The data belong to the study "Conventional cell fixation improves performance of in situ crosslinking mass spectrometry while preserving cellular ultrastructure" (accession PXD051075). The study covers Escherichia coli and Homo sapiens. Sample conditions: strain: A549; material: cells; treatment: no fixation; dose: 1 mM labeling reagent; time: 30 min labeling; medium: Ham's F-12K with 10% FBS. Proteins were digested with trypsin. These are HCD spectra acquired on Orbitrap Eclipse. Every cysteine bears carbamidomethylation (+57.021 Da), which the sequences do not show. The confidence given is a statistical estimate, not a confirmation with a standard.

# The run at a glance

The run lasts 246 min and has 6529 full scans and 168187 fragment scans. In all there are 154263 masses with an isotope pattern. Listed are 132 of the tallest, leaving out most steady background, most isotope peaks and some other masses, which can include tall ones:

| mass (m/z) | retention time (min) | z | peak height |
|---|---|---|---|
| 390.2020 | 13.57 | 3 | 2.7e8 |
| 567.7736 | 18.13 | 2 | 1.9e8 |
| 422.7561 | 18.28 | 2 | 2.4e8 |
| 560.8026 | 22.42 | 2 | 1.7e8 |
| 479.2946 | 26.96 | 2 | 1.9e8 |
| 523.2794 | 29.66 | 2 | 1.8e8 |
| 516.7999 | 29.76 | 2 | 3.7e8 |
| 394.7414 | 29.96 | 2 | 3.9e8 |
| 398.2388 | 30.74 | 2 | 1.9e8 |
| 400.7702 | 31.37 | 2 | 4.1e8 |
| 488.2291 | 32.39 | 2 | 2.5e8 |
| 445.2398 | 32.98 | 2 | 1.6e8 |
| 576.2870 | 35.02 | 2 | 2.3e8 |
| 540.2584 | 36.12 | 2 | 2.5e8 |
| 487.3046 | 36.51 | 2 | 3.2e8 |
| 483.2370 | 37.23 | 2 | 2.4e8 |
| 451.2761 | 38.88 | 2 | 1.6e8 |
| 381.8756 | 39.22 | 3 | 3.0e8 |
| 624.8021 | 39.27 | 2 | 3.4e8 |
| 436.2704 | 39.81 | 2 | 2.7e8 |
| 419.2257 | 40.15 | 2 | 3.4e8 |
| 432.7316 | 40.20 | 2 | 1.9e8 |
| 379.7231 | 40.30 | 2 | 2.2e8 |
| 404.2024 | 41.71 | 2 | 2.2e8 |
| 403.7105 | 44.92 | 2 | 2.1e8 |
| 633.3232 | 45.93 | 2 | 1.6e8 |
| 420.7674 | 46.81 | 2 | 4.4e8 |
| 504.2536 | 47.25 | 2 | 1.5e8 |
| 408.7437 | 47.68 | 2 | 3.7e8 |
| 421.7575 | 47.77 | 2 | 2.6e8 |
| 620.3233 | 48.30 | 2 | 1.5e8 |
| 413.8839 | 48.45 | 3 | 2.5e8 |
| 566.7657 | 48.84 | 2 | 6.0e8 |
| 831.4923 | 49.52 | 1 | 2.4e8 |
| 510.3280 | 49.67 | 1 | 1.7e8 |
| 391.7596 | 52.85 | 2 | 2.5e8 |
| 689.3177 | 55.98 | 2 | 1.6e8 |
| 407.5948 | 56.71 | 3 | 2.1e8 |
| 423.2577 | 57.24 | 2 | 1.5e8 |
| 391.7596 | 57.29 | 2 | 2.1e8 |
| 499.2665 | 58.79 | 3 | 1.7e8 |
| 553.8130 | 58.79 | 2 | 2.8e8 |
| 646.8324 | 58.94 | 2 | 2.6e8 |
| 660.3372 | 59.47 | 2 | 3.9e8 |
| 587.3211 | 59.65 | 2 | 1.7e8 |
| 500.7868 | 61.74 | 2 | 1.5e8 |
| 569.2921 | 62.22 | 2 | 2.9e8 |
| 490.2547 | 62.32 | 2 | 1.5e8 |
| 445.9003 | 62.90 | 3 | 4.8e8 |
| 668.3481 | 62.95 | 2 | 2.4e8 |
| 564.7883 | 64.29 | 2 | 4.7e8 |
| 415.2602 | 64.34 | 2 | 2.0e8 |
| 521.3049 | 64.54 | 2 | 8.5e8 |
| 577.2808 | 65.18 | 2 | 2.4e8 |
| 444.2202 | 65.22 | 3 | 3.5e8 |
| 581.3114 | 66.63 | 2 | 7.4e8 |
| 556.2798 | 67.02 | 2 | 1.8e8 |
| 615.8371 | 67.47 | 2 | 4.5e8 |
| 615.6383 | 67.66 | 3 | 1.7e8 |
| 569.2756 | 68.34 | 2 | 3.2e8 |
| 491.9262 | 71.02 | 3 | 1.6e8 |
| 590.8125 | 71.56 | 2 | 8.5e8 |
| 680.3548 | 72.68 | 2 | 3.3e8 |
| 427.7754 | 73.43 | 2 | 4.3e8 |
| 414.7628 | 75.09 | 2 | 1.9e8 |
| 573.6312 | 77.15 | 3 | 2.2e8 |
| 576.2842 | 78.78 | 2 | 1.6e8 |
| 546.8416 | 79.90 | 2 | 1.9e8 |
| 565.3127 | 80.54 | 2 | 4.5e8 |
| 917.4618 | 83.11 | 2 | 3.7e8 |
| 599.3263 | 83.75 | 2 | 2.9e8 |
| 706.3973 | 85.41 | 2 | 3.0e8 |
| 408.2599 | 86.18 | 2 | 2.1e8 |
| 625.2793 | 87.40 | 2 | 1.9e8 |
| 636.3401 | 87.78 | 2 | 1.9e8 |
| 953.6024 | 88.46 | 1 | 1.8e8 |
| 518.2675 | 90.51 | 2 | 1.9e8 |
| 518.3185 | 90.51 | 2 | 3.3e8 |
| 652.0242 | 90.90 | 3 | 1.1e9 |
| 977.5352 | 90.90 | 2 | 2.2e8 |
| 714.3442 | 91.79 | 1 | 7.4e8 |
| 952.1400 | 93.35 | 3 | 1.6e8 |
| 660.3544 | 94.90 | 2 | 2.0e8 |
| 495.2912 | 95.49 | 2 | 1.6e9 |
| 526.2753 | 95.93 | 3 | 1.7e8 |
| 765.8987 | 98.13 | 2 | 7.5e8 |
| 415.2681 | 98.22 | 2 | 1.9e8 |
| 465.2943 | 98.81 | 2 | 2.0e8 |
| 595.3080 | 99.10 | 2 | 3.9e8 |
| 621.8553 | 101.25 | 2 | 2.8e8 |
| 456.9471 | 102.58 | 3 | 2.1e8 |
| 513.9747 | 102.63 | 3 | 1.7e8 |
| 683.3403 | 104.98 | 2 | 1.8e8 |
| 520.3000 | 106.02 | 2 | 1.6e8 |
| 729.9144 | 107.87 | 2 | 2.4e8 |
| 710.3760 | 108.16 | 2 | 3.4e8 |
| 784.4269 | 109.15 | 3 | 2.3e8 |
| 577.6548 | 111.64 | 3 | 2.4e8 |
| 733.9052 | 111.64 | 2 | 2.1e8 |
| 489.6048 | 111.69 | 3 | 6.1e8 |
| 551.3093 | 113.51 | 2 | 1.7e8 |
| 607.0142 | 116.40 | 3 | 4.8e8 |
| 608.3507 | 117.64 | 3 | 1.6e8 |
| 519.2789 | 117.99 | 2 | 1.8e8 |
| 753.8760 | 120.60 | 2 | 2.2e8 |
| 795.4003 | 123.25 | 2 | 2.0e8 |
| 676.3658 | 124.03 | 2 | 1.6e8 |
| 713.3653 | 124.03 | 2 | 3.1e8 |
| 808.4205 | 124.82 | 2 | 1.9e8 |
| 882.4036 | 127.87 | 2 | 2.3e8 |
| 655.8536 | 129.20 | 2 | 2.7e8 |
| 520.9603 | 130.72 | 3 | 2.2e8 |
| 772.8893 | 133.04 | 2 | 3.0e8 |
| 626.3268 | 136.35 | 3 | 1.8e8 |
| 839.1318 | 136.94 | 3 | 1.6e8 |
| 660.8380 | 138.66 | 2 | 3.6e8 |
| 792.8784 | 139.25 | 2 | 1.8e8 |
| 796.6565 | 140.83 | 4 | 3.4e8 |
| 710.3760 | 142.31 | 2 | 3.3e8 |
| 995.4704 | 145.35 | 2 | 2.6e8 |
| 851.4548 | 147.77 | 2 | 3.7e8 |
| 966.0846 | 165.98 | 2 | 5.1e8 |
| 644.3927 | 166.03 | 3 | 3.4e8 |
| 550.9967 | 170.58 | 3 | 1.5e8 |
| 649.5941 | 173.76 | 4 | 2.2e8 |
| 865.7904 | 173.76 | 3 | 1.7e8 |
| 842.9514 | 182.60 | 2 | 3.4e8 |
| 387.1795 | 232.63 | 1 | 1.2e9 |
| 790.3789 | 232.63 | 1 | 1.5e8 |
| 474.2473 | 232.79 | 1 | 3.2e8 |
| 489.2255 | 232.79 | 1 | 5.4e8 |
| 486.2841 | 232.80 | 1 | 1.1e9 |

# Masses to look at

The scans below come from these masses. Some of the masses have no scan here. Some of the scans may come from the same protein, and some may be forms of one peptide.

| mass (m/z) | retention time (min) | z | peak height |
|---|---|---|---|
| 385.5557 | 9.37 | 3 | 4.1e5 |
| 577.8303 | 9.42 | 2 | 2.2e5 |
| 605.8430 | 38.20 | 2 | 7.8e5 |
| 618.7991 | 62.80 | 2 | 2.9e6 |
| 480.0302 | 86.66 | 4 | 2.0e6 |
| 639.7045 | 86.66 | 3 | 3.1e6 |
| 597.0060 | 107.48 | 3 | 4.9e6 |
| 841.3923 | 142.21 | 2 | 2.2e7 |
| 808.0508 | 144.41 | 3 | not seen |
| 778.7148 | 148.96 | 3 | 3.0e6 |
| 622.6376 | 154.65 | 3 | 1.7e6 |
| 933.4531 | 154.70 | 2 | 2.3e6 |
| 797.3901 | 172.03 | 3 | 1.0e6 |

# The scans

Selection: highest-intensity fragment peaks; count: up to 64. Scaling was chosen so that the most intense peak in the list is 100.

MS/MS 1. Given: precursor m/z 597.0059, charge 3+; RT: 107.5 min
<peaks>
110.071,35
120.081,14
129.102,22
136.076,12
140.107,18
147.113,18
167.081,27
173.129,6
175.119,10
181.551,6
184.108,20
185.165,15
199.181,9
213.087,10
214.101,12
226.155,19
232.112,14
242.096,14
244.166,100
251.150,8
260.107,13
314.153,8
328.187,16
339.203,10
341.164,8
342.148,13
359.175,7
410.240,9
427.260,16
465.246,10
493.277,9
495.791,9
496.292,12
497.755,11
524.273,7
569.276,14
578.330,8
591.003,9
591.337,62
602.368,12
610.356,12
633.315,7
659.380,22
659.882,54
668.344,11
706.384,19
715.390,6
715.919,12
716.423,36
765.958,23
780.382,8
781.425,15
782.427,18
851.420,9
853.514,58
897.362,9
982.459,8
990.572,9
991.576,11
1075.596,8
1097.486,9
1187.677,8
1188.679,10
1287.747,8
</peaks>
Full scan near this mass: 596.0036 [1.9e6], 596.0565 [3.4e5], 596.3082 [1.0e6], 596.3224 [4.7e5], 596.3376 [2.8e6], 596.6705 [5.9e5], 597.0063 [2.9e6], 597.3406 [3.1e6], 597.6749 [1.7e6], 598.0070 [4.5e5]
Best candidate: QMVIDVLHPGK(prop)ATVPK, 35%; or none of these, 65%
Source protein: Small ribosomal subunit protein eS24 (RPS24, P62847), if the peptide is right
Fragment ions:
m/z 110.07: H immonium
m/z 129.10: y1-H2O
m/z 147.11: y1
m/z 226.16: y2-H2O
m/z 232.11: a2
m/z 242.10: b2-H2O
m/z 244.17: y2
m/z 251.15: internal LH
m/z 260.11: b2
m/z 328.19: internal VID
m/z 339.20: internal PGK(prop)
m/z 341.16: b3-H2O
m/z 342.15: b3-NH3
m/z 359.18: b3
m/z 410.24: internal PGK(prop)A
m/z 427.26: y8++
m/z 465.25: internal DVLH
m/z 495.79: y9++
m/z 569.28: b5-H2O
m/z 591.00: precursor-H2O+++
m/z 610.36: internal PGK(prop)ATV
m/z 659.38: y12++
m/z 668.34: b6-H2O
m/z 715.92: y13++
m/z 781.43: b7-H2O
m/z 853.51: y8
m/z 990.57: y9
m/z 991.58: y9 13C

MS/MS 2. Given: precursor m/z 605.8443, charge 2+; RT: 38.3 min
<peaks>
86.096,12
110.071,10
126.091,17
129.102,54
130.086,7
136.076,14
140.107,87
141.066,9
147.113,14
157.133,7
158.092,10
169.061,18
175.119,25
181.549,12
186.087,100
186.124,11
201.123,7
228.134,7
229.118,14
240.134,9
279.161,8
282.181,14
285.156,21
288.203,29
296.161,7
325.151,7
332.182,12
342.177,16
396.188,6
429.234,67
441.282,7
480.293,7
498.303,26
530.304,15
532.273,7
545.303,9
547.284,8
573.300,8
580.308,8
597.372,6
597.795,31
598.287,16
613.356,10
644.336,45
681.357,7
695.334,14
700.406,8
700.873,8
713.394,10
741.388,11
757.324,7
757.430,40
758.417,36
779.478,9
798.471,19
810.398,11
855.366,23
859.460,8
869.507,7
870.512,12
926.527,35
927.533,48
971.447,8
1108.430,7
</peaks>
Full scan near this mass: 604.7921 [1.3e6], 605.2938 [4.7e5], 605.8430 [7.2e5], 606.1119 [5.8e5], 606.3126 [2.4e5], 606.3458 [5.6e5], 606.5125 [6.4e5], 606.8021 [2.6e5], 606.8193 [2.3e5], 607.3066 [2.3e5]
Best candidate: ANVGAGKK(prop)PK(prop)E, 80%; or ANVGAGK(prop)KPK(prop)E, 10%
Source protein: Small ribosomal subunit protein eS24 (RPS24, P62847)
Fragment ions for the first candidate:
m/z 158.09: a2
m/z 169.06: b2-NH3
m/z 186.09: b2
m/z 228.13: internal VGA
m/z 285.16: b3
m/z 325.15: b4-NH3
m/z 332.18: y2
m/z 342.18: b4
m/z 396.19: b5-NH3
m/z 429.23: y3
m/z 441.28: internal AGKK(prop)
m/z 613.36: y4
m/z 798.47: y6
m/z 869.51: y7
m/z 926.53: y8

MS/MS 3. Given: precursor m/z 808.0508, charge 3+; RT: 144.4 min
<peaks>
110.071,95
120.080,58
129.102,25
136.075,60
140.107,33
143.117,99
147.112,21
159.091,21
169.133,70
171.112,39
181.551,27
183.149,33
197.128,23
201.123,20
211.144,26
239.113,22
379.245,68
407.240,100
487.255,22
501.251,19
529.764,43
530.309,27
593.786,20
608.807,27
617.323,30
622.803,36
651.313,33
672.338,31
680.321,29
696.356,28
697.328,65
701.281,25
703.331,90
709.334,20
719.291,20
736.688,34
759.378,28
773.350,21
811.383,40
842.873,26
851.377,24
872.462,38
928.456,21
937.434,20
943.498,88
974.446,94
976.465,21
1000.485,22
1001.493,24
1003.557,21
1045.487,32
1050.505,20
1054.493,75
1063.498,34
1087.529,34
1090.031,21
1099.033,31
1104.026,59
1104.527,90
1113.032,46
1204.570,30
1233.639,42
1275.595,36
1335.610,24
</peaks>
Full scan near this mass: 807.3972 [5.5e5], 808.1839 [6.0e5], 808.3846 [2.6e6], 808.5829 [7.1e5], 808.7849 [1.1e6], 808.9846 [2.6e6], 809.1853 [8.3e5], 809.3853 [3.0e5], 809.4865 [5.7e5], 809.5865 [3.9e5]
Best candidate: THFGGGK(prop)TTGFGMIYDSLDYAK, 40%; or none of these, 60%
Source protein: Small ribosomal subunit protein eS24 (RPS24, P62847), if the peptide is right
Fragment ions:
m/z 110.07: H immonium
m/z 120.08: F immonium
m/z 129.10: y1-H2O
m/z 136.08: Y immonium
m/z 147.11: y1
m/z 201.12: y2-NH3
m/z 239.11: b2
m/z 593.79: b12-H2O++
m/z 696.36: y6
m/z 811.38: y7
m/z 974.45: y8
m/z 1000.49: b10
m/z 1001.49: b10 13C
m/z 1087.53: y9
m/z 1204.57: b12
m/z 1275.60: y11
m/z 1335.61: b13

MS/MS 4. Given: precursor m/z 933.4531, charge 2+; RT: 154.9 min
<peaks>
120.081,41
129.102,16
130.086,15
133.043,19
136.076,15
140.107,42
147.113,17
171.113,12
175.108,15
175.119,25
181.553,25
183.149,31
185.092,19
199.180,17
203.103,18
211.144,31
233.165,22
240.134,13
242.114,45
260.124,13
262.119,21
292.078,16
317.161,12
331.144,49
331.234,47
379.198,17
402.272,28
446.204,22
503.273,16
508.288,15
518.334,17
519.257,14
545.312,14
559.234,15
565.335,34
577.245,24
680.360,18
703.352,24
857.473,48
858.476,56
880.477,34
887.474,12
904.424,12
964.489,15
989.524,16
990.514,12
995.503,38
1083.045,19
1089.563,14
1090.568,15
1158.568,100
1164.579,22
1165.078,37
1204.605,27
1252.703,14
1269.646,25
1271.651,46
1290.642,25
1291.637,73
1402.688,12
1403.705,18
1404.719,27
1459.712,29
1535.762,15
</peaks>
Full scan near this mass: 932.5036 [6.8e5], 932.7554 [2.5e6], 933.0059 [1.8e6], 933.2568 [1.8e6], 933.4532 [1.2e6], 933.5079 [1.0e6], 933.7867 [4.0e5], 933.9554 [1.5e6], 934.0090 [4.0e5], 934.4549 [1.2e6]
Best candidate: TTGFGMIYDSLDYAK(prop)K, 90%
Source protein: Small ribosomal subunit protein eS24 (RPS24, P62847)
Fragment ions:
m/z 120.08: F immonium
m/z 129.10: y1-H2O
m/z 130.09: y1-NH3
m/z 136.08: Y immonium
m/z 147.11: y1
m/z 175.11: a2
m/z 185.09: b2-H2O
m/z 203.10: b2
m/z 242.11: b3-H2O
m/z 260.12: b3
m/z 262.12: internal GFG
m/z 331.23: y2
m/z 402.27: y3
m/z 446.20: b5-H2O
m/z 565.34: y4
m/z 577.25: b6-H2O
m/z 680.36: y5
m/z 880.48: y7
m/z 995.50: y8
m/z 1158.57: y9
m/z 1271.65: y10
m/z 1402.69: y11
m/z 1459.71: y12

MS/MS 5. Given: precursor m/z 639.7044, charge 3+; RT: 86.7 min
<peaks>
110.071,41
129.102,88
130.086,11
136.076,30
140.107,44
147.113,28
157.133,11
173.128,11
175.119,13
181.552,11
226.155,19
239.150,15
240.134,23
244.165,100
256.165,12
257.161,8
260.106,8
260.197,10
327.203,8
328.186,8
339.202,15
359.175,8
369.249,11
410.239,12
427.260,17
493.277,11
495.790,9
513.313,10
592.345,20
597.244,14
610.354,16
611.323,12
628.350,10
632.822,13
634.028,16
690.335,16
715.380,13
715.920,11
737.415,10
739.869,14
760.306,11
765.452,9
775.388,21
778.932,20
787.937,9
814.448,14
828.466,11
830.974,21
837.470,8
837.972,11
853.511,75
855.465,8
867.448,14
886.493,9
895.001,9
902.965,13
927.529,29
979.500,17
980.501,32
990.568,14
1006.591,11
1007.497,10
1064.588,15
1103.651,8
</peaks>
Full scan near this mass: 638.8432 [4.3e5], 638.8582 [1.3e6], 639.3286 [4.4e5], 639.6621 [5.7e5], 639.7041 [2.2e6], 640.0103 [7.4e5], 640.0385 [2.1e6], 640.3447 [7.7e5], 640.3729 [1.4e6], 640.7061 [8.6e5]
Best candidate: KQMVIDVLHPGK(prop)ATVPK, 85%; or none of these, 15%
Source protein: Small ribosomal subunit protein eS24 (RPS24, P62847)
Fragment ions:
m/z 110.07: H immonium
m/z 129.10: y1-H2O
m/z 130.09: y1-NH3
m/z 147.11: y1
m/z 226.16: y2-H2O
m/z 239.15: b2-H2O
m/z 240.13: b2-NH3
m/z 244.17: y2
m/z 256.17: internal K(prop)A
m/z 257.16: b2
m/z 260.11: internal QM
m/z 328.19: internal VID
m/z 339.20: internal PGK(prop)
m/z 359.18: internal QMV
m/z 410.24: internal PGK(prop)A
m/z 427.26: y8++
m/z 495.79: y9++
m/z 610.35: internal PGK(prop)ATV
m/z 634.03: precursor-NH3+++
m/z 715.38: b6
m/z 715.92: y13++
m/z 737.42: b13++
m/z 765.45: y14++
m/z 778.93: b14-H2O++
m/z 787.94: b14++
m/z 814.45: b7
m/z 828.47: b15-H2O++
m/z 830.97: y15++
m/z 837.47: b15++
m/z 837.97: b15++ 13C
m/z 853.51: y8
m/z 886.49: y16-NH3++
m/z 895.00: y16++
m/z 927.53: b8
m/z 990.57: y9
m/z 1064.59: b9
m/z 1103.65: y10

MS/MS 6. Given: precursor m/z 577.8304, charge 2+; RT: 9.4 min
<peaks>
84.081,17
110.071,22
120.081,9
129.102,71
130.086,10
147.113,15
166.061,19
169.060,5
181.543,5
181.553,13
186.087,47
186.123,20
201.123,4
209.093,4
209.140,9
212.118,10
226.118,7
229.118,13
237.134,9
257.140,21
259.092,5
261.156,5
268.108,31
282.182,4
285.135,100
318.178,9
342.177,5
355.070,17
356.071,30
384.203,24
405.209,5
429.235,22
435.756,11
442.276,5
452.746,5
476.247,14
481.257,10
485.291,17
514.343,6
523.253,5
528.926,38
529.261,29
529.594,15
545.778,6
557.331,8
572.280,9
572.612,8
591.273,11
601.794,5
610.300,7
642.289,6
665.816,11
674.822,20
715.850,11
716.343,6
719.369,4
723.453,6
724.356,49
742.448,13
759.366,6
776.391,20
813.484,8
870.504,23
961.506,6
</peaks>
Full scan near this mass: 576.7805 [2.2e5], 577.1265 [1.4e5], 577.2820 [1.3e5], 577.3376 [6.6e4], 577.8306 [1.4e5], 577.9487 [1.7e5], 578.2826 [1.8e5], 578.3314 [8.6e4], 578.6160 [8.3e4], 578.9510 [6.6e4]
Best candidate: ANVGAGKKPK(prop)E, 90%
Source protein: Small ribosomal subunit protein eS24 (RPS24, P62847)
Fragment ions:
m/z 84.08: K-NH3 immonium
m/z 169.06: b2-NH3
m/z 186.09: b2
m/z 342.18: b4
m/z 429.24: y3
m/z 435.76: y8++
m/z 485.29: y9++
m/z 557.33: y4
m/z 742.45: y6
m/z 813.48: y7
m/z 870.50: y8

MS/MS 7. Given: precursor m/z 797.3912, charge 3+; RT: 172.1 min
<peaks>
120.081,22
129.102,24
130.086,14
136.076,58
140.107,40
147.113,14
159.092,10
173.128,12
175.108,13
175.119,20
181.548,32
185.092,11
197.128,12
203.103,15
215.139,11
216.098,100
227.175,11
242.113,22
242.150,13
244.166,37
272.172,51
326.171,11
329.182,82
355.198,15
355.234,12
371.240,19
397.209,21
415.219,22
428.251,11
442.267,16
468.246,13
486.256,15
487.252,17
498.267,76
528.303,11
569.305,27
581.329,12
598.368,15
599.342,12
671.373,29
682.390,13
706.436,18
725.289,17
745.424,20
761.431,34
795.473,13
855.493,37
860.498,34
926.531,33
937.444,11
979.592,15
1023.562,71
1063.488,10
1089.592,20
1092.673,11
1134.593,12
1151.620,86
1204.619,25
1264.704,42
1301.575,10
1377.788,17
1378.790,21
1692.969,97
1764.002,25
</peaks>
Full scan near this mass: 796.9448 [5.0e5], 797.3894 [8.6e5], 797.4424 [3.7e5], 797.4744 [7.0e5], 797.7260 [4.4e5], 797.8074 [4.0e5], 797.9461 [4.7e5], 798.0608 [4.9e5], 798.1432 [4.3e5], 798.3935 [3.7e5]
Best candidate: TTGFGMIYDSLDYAK(prop)K(prop)NEPK, 40%; or none of these, 60%
Source protein: Small ribosomal subunit protein eS24 (RPS24, P62847), if the peptide is right
Fragment ions:
m/z 120.08: F immonium
m/z 129.10: y1-H2O
m/z 130.09: y1-NH3
m/z 136.08: Y immonium
m/z 147.11: y1
m/z 175.11: a2
m/z 185.09: b2-H2O
m/z 203.10: b2
m/z 242.11: b3-H2O
m/z 244.17: y2
m/z 355.20: y3-H2O
m/z 428.25: y6++
m/z 487.25: y4
m/z 671.37: y5
m/z 855.49: y6
m/z 926.53: y7
m/z 1089.59: y8
m/z 1204.62: y9
m/z 1301.58: b12

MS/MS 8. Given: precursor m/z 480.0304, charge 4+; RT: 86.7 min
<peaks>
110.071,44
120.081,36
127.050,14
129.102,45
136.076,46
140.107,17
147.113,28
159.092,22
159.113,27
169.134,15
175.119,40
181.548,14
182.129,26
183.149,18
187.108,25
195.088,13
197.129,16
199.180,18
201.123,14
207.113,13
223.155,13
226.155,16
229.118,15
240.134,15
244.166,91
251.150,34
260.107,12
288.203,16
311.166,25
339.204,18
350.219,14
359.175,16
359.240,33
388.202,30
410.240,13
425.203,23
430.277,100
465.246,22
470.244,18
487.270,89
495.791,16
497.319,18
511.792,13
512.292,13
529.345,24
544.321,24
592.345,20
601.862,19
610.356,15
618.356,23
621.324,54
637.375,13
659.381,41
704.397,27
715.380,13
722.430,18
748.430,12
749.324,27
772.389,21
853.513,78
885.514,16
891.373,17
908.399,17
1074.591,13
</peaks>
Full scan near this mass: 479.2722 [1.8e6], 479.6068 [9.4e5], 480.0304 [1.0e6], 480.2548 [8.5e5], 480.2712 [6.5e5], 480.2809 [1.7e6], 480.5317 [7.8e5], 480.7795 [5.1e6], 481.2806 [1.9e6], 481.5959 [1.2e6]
Same neutral mass as scan 5, at another charge and at about the same time. Shared peaks include that scan's b6, y1, y2, y8 and y9++.
Best candidate: KQMVIDVLHPGK(prop)ATVPK, 75%; or none of these, 25%
Source protein: Small ribosomal subunit protein eS24 (RPS24, P62847), if the peptide is right
Fragment ions:
m/z 110.07: H immonium
m/z 120.08: b2-H2O++
m/z 129.10: y1-H2O
m/z 147.11: y1
m/z 226.16: y2-H2O
m/z 240.13: b2-NH3
m/z 244.17: y2
m/z 339.20: internal PGK(prop)
m/z 350.22: internal VLH
m/z 359.18: internal QMV
m/z 388.20: b3
m/z 410.24: internal PGK(prop)A
m/z 465.25: internal DVLH
m/z 470.24: b4-NH3
m/z 487.27: b4
m/z 495.79: y9++
m/z 601.86: y11++
m/z 610.36: internal PGK(prop)ATV
m/z 659.38: y12++
m/z 715.38: b6
m/z 853.51: y8

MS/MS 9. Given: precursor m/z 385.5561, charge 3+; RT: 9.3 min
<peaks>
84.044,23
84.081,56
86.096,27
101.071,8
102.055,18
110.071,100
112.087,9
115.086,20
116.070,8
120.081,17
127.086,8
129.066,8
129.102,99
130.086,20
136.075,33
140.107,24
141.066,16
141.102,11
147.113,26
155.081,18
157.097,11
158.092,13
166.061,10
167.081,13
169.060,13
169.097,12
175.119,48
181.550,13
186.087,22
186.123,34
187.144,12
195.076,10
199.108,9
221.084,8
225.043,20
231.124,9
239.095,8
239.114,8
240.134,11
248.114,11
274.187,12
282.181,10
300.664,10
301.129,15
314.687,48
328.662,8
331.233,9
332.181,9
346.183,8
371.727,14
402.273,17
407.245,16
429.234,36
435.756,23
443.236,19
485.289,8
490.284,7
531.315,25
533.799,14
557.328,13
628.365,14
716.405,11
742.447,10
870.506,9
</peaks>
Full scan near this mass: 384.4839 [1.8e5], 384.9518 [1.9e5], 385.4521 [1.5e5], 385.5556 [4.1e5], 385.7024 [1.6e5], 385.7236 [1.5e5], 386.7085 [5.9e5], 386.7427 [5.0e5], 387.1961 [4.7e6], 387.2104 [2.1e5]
Same neutral mass as scan 6, at another charge and at about the same time. Recurring here: that scan's b2, y3, y4, y6, y8, y8++ and y9++.
Best candidate: ANVGAGKKPK(prop)E, 85%; or none of these, 15%
Source protein: Small ribosomal subunit protein eS24 (RPS24, P62847)
Fragment ions:
m/z 84.04: E-H2O immonium
m/z 84.08: K-NH3 immonium
m/z 102.06: E immonium
m/z 158.09: a2
m/z 169.06: b2-NH3
m/z 186.09: b2
m/z 332.18: y2
m/z 371.73: y6++
m/z 407.25: y7++
m/z 429.23: y3
m/z 435.76: y8++
m/z 485.29: y9++
m/z 533.80: y10-NH3++
m/z 557.33: y4
m/z 742.45: y6
m/z 870.51: y8

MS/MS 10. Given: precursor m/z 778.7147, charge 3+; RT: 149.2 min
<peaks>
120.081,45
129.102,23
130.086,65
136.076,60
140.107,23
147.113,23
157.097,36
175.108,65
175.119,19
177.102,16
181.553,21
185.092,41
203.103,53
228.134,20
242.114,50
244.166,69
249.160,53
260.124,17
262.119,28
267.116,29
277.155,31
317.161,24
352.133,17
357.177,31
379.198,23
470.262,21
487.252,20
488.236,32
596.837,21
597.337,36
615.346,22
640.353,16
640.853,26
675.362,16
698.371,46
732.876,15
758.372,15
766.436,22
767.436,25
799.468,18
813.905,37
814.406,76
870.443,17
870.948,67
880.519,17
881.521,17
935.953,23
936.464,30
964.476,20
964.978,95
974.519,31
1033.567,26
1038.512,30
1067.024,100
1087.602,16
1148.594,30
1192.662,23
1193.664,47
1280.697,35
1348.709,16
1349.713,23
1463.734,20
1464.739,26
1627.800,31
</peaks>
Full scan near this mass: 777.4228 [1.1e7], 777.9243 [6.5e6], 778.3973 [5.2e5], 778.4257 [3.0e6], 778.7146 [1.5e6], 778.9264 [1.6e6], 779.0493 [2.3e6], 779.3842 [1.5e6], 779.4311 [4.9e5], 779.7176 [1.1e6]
Against scan 4, the neutral mass is about 468.23 Da heavier. Recurring here: scan 4's b2, b3 and y1. Shifted by that mass: that scan's y2 to 799.47 (y6 here), y4 to 1033.57 (y8 here), y5 to 1148.59 (y9 here), y7 to 1348.71 (y11 here), y8 to 1463.73 (y12 here).
Best candidate: TTGFGMIYDSLDYAK(prop)KNEPK, 85%; or none of these, 15%
Source protein: Small ribosomal subunit protein eS24 (RPS24, P62847)
Fragment ions:
m/z 120.08: F immonium
m/z 129.10: y1-H2O
m/z 130.09: y1-NH3
m/z 136.08: Y immonium
m/z 147.11: y1
m/z 175.11: a2
m/z 185.09: b2-H2O
m/z 203.10: b2
m/z 242.11: b3-H2O
m/z 244.17: y2
m/z 260.12: b3
m/z 262.12: internal GFG
m/z 487.25: y4
m/z 597.34: y5-H2O
m/z 615.35: y5
m/z 799.47: y6
m/z 813.91: y13++
m/z 870.44: y14++
m/z 964.48: y16++
m/z 1033.57: y8
m/z 1148.59: y9
m/z 1348.71: y11
m/z 1349.71: y11 13C
m/z 1463.73: y12
m/z 1464.74: y12 13C

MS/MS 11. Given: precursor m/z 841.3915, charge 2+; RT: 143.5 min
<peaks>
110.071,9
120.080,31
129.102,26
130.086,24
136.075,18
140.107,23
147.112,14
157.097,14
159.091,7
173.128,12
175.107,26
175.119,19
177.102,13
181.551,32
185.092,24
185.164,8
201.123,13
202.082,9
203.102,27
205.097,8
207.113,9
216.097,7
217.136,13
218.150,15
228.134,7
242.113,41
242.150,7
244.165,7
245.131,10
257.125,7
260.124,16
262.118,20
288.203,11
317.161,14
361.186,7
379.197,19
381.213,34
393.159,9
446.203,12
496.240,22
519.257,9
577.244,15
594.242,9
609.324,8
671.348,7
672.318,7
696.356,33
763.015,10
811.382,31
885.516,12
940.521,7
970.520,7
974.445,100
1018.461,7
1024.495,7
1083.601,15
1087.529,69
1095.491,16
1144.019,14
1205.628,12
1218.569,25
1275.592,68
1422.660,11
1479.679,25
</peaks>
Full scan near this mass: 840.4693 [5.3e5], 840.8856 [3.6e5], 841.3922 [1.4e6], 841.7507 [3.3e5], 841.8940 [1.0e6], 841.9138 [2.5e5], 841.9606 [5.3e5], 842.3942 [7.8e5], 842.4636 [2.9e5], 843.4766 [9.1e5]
Relative to scan 4, the neutral mass is about 184.12 Da lighter. Shared peaks include scan 4's b2, b3 and y1. Moved by the same mass: that scan's y3 to 218.15 (y2 here), y4 to 381.21 (y3 here), y5 to 496.24 (y4 here), y7 to 696.36 (y6 here), y8 to 811.38 (y7 here).
Best candidate: TTGFGMIYDSLDYAK, 99%
Source protein: Small ribosomal subunit protein eS24 (RPS24, P62847)
Fragment ions:
m/z 120.08: F immonium
m/z 129.10: y1-H2O
m/z 130.09: y1-NH3
m/z 136.08: Y immonium
m/z 147.11: y1
m/z 175.11: a2
m/z 177.10: internal GF-CO
m/z 185.09: b2-H2O
m/z 201.12: y2-NH3
m/z 203.10: b2
m/z 205.10: internal GF
m/z 217.14: internal MI-CO
m/z 218.15: y2
m/z 242.11: b3-H2O
m/z 245.13: internal MI
m/z 260.12: b3
m/z 262.12: internal GFG
m/z 381.21: y3
m/z 393.16: internal GFGM
m/z 446.20: b5-H2O
m/z 496.24: y4
m/z 577.24: b6-H2O
m/z 609.32: y5
m/z 696.36: y6
m/z 811.38: y7
m/z 974.45: y8
m/z 1087.53: y9
m/z 1218.57: y10
m/z 1275.59: y11
m/z 1422.66: y12
m/z 1479.68: y13

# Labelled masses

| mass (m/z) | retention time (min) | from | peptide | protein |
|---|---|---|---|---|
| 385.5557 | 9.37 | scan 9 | ANVGAGKKPK(prop)E | RPS24 |
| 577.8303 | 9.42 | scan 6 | ANVGAGKKPK(prop)E | RPS24 |
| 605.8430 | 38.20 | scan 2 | ANVGAGKK(prop)PK(prop)E (site uncertain) | RPS24 |
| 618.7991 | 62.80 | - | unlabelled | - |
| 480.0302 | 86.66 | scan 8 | KQMVIDVLHPGK(prop)ATVPK (uncertain) | RPS24, if the peptide is right |
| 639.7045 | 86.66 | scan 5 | KQMVIDVLHPGK(prop)ATVPK | RPS24 |
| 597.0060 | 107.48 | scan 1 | QMVIDVLHPGK(prop)ATVPK (only a guess) | RPS24, if the peptide is right |
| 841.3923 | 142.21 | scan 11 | TTGFGMIYDSLDYAK | RPS24 |
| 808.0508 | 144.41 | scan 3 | THFGGGK(prop)TTGFGMIYDSLDYAK (only a guess) | RPS24, if the peptide is right |
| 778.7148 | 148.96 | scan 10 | TTGFGMIYDSLDYAK(prop)KNEPK | RPS24 |
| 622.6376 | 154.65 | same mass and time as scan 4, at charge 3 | TTGFGMIYDSLDYAK(prop)K | RPS24 |
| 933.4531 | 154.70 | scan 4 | TTGFGMIYDSLDYAK(prop)K | RPS24 |
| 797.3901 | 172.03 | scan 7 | TTGFGMIYDSLDYAK(prop)K(prop)NEPK (only a guess) | RPS24, if the peptide is right |

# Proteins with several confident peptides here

- Scans 2, 4, 5, 6, 9, 10 and 11: 5 peptides of Small ribosomal subunit protein eS24 (RPS24, P62847). These scans cover residues 21-37, 69-88 and 123-133 of its 133 residues. Scans 1, 3, 7 and 8 may belong here too.